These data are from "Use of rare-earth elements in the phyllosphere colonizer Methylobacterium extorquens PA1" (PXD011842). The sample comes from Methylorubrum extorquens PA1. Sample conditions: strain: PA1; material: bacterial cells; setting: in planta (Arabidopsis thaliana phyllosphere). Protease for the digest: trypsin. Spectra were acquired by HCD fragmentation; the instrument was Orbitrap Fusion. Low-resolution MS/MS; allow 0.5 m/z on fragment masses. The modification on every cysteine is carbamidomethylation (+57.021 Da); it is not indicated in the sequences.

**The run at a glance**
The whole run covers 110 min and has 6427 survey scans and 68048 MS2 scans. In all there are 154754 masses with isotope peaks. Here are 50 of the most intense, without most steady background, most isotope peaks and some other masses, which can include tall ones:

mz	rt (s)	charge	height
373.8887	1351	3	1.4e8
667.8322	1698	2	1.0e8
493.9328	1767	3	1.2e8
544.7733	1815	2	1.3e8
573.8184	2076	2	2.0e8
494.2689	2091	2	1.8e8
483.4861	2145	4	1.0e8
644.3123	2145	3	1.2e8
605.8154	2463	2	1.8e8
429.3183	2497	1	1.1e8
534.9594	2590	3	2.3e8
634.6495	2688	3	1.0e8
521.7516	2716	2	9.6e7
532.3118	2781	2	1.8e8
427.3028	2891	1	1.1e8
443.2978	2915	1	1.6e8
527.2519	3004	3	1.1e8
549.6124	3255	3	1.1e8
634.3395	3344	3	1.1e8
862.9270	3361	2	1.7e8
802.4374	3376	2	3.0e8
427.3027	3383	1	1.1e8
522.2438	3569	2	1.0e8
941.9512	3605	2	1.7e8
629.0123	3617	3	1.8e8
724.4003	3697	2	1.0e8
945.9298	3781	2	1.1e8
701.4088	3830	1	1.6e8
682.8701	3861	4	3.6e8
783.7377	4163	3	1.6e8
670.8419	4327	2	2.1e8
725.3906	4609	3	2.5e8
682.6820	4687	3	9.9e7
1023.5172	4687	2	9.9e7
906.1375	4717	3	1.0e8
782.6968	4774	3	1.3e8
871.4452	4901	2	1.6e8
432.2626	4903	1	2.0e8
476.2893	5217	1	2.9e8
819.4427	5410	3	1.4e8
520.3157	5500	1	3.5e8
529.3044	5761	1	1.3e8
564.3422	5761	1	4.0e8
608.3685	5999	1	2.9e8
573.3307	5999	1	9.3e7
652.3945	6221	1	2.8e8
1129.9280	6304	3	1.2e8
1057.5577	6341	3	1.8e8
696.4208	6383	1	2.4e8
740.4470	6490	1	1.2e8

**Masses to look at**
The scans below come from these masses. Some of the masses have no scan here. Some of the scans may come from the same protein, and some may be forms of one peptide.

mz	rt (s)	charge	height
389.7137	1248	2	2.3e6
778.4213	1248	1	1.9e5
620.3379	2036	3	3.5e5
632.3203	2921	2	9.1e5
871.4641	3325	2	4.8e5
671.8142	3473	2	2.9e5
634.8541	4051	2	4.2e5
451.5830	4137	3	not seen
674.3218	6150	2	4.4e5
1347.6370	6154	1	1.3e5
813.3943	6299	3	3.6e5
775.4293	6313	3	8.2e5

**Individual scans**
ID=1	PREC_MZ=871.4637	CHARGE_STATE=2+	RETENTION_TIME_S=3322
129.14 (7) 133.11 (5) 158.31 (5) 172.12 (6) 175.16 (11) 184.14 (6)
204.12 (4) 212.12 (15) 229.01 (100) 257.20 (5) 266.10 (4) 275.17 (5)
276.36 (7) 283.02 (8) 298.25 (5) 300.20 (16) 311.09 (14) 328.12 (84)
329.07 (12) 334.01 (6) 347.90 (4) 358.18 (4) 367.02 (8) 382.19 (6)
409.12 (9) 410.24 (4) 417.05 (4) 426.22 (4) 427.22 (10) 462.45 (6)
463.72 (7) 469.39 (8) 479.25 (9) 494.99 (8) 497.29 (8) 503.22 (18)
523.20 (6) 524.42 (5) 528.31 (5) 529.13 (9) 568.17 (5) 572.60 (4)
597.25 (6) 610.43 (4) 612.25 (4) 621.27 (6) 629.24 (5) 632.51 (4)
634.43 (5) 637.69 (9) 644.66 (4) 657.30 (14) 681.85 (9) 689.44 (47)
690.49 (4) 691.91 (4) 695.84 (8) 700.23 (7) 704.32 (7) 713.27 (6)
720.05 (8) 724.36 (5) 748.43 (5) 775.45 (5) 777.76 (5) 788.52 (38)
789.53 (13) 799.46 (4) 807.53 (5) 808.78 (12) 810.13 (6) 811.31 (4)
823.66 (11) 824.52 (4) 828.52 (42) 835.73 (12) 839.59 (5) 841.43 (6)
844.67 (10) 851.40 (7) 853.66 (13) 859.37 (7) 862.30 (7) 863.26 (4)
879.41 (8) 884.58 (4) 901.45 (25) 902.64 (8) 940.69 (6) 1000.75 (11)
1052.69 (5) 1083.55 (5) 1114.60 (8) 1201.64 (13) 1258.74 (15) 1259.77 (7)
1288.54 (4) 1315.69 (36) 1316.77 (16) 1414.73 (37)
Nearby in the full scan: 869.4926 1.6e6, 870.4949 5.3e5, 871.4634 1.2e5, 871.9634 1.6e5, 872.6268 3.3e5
Fragment matches: y1 175.16; b2-NH3 212.12; b2 229.01; a3 300.20; b3-NH3 311.09; b3 328.12; b4-H2O 409.12; b4 427.22; b6-H2O 523.20; b7-H2O 610.43; y5 632.51; y6 689.44; y6 iso1 690.49; b8-H2O 724.36; y7 788.52; y7 iso1 789.53; b9 841.43; y8 901.45; y8 iso1 902.64; y9 1000.75; y10 1114.60; y11 1201.64; y12 1258.74; y12 iso1 1259.77; y13 1315.69; y13 iso1 1316.77; y14 1414.73
Proposed peptide: NNVVGGSNVIVGNELTR
Est. probability: 99%
Source protein: Multidrug transporter (BK022_11440, A0A1S1P0R8, Methylorubrum extorquens)

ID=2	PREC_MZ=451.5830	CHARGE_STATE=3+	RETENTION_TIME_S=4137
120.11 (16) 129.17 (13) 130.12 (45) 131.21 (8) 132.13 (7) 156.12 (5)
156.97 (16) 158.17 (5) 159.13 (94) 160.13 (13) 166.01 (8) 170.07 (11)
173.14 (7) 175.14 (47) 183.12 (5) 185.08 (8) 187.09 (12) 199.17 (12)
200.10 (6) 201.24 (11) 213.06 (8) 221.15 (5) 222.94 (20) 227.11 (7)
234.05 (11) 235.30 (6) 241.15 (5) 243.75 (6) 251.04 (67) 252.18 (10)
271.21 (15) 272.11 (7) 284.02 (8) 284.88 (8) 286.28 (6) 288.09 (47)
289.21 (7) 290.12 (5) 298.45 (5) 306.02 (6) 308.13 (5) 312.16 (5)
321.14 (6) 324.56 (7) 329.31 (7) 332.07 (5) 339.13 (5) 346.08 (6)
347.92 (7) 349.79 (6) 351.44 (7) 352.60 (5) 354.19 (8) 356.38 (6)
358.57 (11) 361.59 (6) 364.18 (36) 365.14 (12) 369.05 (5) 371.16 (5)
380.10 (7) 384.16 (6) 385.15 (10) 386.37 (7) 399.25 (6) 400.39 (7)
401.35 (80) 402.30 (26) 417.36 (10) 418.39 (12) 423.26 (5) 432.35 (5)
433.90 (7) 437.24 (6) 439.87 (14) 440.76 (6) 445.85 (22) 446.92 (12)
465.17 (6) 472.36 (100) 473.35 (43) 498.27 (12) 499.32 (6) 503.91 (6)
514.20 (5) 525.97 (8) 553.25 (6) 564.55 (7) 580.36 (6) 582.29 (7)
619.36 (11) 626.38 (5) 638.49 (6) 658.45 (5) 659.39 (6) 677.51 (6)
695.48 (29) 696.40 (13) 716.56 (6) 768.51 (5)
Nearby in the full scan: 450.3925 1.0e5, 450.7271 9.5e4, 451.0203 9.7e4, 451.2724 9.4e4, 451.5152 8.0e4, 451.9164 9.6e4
Fragment matches: immonium W 159.13; y1 175.14; y3^2 201.24; b2 251.04; y2-NH3 271.21; y2 288.09; b3 364.18; b3 iso1 365.14; y3 401.35; y3 iso1 402.30; parent-H2O^3 445.85; y4 472.36; y4 iso1 473.35; b5 580.36; y5 658.45; b6 695.48; b6 iso1 696.40
Proposed peptide: LHITDDWALLR
Est. probability: 99%
Source protein: Serine protease (BK022_08940, A0A1S1P1S9, Methylorubrum extorquens)

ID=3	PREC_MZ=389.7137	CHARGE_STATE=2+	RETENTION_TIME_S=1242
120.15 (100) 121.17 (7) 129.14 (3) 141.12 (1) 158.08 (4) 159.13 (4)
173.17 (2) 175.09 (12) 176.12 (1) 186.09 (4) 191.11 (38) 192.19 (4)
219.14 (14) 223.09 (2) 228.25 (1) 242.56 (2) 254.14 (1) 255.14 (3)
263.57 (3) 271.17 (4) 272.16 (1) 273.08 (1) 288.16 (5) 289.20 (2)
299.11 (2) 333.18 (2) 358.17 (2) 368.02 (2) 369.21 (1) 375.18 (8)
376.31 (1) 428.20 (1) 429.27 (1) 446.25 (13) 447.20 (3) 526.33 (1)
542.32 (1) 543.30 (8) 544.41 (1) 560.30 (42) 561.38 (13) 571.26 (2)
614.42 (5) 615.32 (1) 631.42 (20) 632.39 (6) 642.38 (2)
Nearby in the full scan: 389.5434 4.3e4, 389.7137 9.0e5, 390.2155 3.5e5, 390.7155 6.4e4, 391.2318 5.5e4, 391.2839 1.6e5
Fragment matches: y1-NH3 158.08; y1 175.09; a2 191.11; b2 219.14; y2-NH3 271.17; y2 288.16; b3 333.18; y3-NH3 358.17; y3 375.18; y3 iso1 376.31; y4 446.25; y4 iso1 447.20; y5-NH3 543.30; y5-NH3 iso1 544.41; y5 560.30; y5 iso1 561.38; y6 631.42; y6 iso1 632.39
Proposed peptide: FANASIR
Est. probability: 99%
Source protein: DUF3126 family protein (BK022_08640, A0A1S1P720, Methylorubrum extorquens)

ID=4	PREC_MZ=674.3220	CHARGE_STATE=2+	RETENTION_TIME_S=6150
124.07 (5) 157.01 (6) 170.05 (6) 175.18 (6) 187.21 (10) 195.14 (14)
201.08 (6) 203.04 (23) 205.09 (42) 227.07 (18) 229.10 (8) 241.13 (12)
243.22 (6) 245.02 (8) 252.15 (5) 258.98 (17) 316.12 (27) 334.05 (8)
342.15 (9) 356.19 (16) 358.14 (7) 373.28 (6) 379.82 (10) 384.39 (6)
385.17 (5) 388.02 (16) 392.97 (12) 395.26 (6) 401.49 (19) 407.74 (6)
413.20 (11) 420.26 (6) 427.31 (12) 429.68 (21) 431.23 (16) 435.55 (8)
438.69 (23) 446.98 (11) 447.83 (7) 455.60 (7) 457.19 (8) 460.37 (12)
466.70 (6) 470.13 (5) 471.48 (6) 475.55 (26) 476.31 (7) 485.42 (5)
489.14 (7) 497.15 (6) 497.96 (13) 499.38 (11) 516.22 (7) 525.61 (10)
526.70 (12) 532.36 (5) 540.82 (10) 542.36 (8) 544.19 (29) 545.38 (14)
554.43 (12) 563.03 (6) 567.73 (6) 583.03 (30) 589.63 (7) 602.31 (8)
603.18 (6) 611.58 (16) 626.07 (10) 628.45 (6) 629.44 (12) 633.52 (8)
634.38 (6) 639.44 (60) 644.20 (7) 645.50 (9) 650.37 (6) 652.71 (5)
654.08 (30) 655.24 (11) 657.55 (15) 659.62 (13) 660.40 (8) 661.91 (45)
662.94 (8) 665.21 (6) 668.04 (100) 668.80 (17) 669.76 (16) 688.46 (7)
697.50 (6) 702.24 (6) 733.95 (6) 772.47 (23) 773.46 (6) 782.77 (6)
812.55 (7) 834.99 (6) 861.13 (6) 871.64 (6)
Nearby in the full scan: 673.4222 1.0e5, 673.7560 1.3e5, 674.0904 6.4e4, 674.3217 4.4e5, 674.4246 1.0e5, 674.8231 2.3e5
Fragment matches: a2 175.18; b2 203.04; y2 205.09; b3 316.12; y3 334.05; a5 516.22; b5 544.19; b5 iso1 545.38; b6-H2O 639.44; b6 657.55; b7 772.47; b7 iso1 773.46
Proposed peptide: MAILDIDLEEDA
Est. probability: 99%
Source protein: DUF3126 family protein (BK022_08640, A0A1S1P720, Methylorubrum extorquens)

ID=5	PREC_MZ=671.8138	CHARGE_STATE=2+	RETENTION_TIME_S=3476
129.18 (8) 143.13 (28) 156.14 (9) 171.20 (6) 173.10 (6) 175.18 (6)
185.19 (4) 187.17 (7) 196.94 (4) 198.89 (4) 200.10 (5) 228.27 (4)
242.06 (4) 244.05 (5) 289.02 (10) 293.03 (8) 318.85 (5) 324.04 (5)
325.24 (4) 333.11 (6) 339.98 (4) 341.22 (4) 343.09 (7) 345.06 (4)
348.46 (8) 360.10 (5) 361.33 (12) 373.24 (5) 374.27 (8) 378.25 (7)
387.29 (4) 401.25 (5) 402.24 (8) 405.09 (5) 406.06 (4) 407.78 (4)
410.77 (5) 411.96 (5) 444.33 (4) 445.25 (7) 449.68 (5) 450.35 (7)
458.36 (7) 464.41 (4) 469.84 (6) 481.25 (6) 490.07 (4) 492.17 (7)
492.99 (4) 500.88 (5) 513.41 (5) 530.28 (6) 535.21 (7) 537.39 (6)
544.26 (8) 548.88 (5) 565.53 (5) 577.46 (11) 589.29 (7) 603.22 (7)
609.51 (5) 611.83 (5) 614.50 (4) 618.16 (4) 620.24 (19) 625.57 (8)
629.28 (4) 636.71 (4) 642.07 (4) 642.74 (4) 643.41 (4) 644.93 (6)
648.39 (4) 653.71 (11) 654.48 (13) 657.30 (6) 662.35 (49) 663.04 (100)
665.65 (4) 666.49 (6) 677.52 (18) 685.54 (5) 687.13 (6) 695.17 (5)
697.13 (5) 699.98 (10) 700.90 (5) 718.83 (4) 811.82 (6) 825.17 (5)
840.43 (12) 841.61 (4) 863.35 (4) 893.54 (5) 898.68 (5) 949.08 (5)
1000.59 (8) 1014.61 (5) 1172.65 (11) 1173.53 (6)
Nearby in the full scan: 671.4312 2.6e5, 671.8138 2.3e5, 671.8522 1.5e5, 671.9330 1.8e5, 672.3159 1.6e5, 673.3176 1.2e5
Fragment matches: a2 143.13; b2 171.20; y1 175.18; a3 200.10; b3 228.27; y3 289.02; b4 343.09; y4 402.24; y5 530.28; b6-H2O 648.39; parent-H2O^2 663.04; y6 677.52; y7 840.43; y7 iso1 841.61; y8 1000.59; y10 1172.65; y10 iso1 1173.53
Proposed peptide: AVGDCYFQIGGR
Est. probability: 99%
Source protein: Serine protease (BK022_08940, A0A1S1P1S9, Methylorubrum extorquens)

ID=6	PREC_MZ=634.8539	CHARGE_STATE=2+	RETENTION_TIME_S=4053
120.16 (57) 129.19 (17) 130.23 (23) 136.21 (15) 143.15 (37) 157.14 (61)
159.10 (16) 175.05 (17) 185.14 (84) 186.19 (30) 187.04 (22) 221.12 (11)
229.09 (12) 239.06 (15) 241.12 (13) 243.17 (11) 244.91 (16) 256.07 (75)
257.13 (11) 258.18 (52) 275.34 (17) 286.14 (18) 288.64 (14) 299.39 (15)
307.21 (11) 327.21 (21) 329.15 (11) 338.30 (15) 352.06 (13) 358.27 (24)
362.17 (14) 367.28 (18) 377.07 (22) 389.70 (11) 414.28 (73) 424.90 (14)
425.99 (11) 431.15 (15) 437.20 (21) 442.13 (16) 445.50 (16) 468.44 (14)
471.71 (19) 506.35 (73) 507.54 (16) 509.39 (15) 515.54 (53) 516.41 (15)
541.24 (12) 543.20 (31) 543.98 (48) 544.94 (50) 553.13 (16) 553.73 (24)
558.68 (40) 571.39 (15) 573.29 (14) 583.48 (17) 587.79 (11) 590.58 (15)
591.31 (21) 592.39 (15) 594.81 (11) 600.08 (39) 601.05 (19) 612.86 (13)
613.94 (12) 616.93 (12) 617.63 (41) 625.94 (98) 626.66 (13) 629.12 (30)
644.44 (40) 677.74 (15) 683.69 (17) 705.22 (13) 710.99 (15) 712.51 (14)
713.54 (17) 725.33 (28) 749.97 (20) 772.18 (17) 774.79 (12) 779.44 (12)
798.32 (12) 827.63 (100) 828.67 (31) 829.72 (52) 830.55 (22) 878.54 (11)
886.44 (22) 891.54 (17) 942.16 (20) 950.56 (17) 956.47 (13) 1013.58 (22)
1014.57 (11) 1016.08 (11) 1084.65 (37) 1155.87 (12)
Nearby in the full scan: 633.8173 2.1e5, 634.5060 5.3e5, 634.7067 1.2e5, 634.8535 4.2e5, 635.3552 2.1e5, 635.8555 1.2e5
Fragment matches: y1-H2O 129.19; a2 157.14; immonium W 159.10; b2 185.14; b3 256.07; b4 327.21; y4 431.15; b5 442.13; y10^2 543.20; y5 617.63; parent-H2O^2 625.94; y7 827.63; y7 iso1 828.67; y9 1013.58; y9 iso1 1014.57; y10 1084.65; y11 1155.87
Proposed peptide: LAAADPLWNGLK
Est. probability: 99%
Source protein: Putative ABC transporter, periplasmic protein putative iron transporter (TK0001_1685, A0A2N9ALQ1, Methylorubrum extorquens)

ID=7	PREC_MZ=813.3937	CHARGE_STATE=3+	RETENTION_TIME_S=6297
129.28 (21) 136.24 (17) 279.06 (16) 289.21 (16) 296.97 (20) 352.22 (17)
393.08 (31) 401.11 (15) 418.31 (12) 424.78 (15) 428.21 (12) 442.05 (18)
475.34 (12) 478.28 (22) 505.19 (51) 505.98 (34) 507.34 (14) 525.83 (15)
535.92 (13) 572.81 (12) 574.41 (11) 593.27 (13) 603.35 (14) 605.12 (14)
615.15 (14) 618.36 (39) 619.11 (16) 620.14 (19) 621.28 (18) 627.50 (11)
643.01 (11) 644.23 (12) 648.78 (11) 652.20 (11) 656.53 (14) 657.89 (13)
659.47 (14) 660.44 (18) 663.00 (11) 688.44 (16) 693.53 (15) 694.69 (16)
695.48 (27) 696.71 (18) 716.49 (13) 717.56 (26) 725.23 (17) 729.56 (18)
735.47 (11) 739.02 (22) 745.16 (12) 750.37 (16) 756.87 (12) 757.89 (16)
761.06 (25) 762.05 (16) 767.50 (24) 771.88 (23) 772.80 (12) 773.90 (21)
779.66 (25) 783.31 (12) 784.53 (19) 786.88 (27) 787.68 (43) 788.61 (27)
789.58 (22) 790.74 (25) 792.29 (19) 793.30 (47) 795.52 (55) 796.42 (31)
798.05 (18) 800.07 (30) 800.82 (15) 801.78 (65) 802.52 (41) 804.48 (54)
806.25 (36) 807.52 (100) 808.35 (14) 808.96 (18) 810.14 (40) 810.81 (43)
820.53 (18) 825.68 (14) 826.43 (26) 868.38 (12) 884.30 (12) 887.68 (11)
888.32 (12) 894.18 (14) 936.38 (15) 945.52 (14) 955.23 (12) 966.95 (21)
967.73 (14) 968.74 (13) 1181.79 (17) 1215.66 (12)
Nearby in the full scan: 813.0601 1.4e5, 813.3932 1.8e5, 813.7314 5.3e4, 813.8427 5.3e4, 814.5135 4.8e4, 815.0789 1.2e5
Fragment matches: b2 279.06; y3 289.21; b3 393.08; y4 418.31; y5 505.19; b5 603.35; y6 618.36; b6 or b13-H2O^2 660.44; y7 717.56; b16^2 825.68; b19^2 or y20^2 966.95; y12 1215.66
Proposed peptide: YDNLPGFADASADLAQAVLSEGGR selected as M+1
Est. probability: 99%
Source protein: 3-methylmercaptopropionyl-CoA dehydrogenase (KEC54_17895, A0AAX3WA21, Methylorubrum extorquens)

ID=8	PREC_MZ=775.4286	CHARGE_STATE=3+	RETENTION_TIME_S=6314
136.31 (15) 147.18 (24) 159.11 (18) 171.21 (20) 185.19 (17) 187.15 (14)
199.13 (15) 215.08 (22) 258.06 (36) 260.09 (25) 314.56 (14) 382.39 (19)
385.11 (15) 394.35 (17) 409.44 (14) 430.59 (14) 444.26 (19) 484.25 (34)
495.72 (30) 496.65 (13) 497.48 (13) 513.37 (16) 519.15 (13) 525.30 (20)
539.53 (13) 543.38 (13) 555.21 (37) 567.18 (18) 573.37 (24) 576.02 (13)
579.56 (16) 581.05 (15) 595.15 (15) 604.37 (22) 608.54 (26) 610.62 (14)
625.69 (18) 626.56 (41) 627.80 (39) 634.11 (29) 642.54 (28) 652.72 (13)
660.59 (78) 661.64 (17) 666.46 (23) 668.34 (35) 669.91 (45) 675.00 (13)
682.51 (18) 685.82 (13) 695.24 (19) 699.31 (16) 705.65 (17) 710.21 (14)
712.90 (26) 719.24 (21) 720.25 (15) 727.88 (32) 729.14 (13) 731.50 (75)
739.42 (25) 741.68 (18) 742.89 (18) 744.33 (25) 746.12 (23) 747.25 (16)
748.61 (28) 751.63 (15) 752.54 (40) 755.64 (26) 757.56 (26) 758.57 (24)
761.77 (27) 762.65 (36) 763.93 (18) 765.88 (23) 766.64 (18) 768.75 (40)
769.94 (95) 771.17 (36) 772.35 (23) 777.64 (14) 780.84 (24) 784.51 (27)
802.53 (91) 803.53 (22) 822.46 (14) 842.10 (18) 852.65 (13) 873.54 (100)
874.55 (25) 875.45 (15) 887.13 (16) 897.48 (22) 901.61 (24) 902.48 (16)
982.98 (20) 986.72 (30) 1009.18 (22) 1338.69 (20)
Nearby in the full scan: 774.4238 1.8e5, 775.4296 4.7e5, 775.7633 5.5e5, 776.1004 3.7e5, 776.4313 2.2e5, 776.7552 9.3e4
Fragment matches: y1 147.18; a2 or y3^2 187.15; y4 444.26; b5 513.37; y5 573.37; b6 626.56; y6 660.59; y6 iso1 661.64; b7-NH3 666.46; b14^2 669.91; y7 731.50; b8 784.51; y8 802.53; y8 iso1 803.53; y9 873.54; y9 iso1 874.55; y10 986.72; b14 1338.69
Proposed peptide: TLGQLIGTPEAGEALAAASEAILK
Est. probability: 99%
Source protein: Putative ABC transporter, periplasmic protein putative iron transporter (TK0001_1685, A0A2N9ALQ1, Methylorubrum extorquens)

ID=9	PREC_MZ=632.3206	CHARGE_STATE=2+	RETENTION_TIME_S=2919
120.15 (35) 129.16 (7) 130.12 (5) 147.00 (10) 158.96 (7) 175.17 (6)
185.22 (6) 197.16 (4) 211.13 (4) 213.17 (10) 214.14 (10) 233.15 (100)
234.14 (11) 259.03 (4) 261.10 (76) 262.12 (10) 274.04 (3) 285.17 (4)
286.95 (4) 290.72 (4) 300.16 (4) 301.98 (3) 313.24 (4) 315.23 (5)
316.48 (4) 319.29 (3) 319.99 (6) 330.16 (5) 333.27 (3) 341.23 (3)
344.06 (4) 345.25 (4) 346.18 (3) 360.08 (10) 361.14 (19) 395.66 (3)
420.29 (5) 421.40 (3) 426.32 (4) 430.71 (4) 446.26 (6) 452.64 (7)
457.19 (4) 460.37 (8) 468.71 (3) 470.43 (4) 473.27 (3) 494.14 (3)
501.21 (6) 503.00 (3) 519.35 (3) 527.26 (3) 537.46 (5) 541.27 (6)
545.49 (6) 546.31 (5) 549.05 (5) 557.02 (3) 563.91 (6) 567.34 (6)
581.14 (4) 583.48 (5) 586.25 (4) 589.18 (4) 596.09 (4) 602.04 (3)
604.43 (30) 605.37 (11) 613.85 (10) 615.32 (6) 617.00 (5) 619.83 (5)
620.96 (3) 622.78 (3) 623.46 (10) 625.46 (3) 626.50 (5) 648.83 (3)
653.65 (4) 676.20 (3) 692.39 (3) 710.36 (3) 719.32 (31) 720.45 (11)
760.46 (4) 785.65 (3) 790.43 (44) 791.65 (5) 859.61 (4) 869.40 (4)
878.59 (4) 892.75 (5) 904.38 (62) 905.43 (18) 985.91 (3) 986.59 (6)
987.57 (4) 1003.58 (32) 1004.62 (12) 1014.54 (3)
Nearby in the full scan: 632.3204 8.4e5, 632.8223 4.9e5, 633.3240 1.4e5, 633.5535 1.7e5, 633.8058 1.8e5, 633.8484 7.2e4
Fragment matches: y1 175.17; a2 233.15; b2 261.10; b3 360.08; y3 361.14; a4 446.26; b4-NH3 457.19; y4 460.37; b5-H2O 527.26; y6-H2O 586.25; y6 604.43; y6 iso1 605.37; parent-H2O^2 623.46; y7 719.32; y7 iso1 720.45; y8 790.43; y9 904.38; y9 iso1 905.43; y10 1003.58; y10 iso1 1004.62
Proposed peptide: FLVNADGSVGER
Est. probability: 99%
Source protein: 3-methylmercaptopropionyl-CoA dehydrogenase (KEC54_17895, A0AAX3WA21, Methylorubrum extorquens)

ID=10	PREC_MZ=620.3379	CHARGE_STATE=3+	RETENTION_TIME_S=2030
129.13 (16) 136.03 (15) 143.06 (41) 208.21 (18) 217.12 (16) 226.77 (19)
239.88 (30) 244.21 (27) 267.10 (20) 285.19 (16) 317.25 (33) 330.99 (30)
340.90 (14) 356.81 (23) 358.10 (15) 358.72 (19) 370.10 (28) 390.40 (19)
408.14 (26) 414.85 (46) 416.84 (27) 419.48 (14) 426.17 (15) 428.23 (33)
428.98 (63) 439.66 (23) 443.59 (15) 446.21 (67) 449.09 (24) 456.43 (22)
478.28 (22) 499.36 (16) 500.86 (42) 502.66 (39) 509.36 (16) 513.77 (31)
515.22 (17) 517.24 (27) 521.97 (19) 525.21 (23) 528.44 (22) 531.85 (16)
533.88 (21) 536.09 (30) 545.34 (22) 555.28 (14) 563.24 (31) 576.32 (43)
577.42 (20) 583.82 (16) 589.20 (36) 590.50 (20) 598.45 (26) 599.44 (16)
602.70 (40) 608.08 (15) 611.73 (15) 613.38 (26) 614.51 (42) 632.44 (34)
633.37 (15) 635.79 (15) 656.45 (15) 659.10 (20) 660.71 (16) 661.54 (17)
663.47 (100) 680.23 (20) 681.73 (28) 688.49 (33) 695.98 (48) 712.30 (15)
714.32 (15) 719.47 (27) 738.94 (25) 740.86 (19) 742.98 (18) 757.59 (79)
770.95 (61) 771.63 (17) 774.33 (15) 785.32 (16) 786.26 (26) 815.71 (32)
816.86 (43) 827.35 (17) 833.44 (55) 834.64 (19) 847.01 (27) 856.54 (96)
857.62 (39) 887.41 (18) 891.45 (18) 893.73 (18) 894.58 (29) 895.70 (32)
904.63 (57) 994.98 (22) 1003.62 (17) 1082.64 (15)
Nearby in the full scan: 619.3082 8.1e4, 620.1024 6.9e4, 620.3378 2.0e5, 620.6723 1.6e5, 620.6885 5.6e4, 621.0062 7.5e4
Fragment matches: b2^2 129.13; y3 317.25; b9^2 428.98; y4 446.21; b10^2 478.28; y10^2 502.66; b11^2 513.77; b5 528.44; y5 545.34; y6 632.44; y6 iso1 633.37; y7 719.47; b8 757.59; y8 833.44; b9 856.54; b9 iso1 857.62; y9 904.63; y10 1003.62
Proposed peptide: KQTLGATGVVANSSVEAAR
Est. probability: 99%
Source protein: Multidrug transporter (BK022_11440, A0A1S1P0R8, Methylorubrum extorquens)

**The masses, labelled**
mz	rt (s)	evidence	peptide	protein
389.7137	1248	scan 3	FANASIR	DUF3126 family protein (A0A1S1P720)
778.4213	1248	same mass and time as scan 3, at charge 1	FANASIR	DUF3126 family protein (A0A1S1P720)
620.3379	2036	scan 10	KQTLGATGVVANSSVEAAR	Multidrug transporter (A0A1S1P0R8)
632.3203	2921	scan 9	FLVNADGSVGER	3-methylmercaptopropionyl-CoA dehydrogenase (A0AAX3WA21)
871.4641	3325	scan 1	NNVVGGSNVIVGNELTR	Multidrug transporter (A0A1S1P0R8)
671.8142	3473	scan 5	AVGDCYFQIGGR	Serine protease (A0A1S1P1S9)
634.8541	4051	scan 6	LAAADPLWNGLK	Putative ABC transporter, periplasmic protein putative iron transporter (A0A2N9ALQ1)
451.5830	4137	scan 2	LHITDDWALLR	Serine protease (A0A1S1P1S9)
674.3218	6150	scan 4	MAILDIDLEEDA	DUF3126 family protein (A0A1S1P720)
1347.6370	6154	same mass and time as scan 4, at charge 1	MAILDIDLEEDA	DUF3126 family protein (A0A1S1P720)
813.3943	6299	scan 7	YDNLPGFADASADLAQAVLSEGGR selected as M+1	3-methylmercaptopropionyl-CoA dehydrogenase (A0AAX3WA21)
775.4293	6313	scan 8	TLGQLIGTPEAGEALAAASEAILK	Putative ABC transporter, periplasmic protein putative iron transporter (A0A2N9ALQ1)

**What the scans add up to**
- Scans 1 and 10: 2 peptides of Multidrug transporter (BK022_11440, A0A1S1P0R8, Methylorubrum extorquens). These scans cover residues 157-175 and 276-292 of its 411 residues.
- Scans 2 and 5: 2 peptides of Serine protease (BK022_08940, A0A1S1P1S9, Methylorubrum extorquens). These scans cover residues 121-132 and 152-162 of its 297 residues.
- Scans 3 and 4: 2 peptides of DUF3126 family protein (BK022_08640, A0A1S1P720, Methylorubrum extorquens). These scans cover residues 17-23 and 60-71 of its 71 residues.
- Scans 6 and 8: 2 peptides of Putative ABC transporter, periplasmic protein putative iron transporter (TK0001_1685, A0A2N9ALQ1, Methylorubrum extorquens). These scans cover residues 153-176 and 257-268 of its 349 residues.
- Scans 7 and 9: 2 peptides of 3-methylmercaptopropionyl-CoA dehydrogenase (KEC54_17895, A0AAX3WA21, Methylorubrum extorquens). These scans cover residues 24-47 and 235-246 of its 596 residues.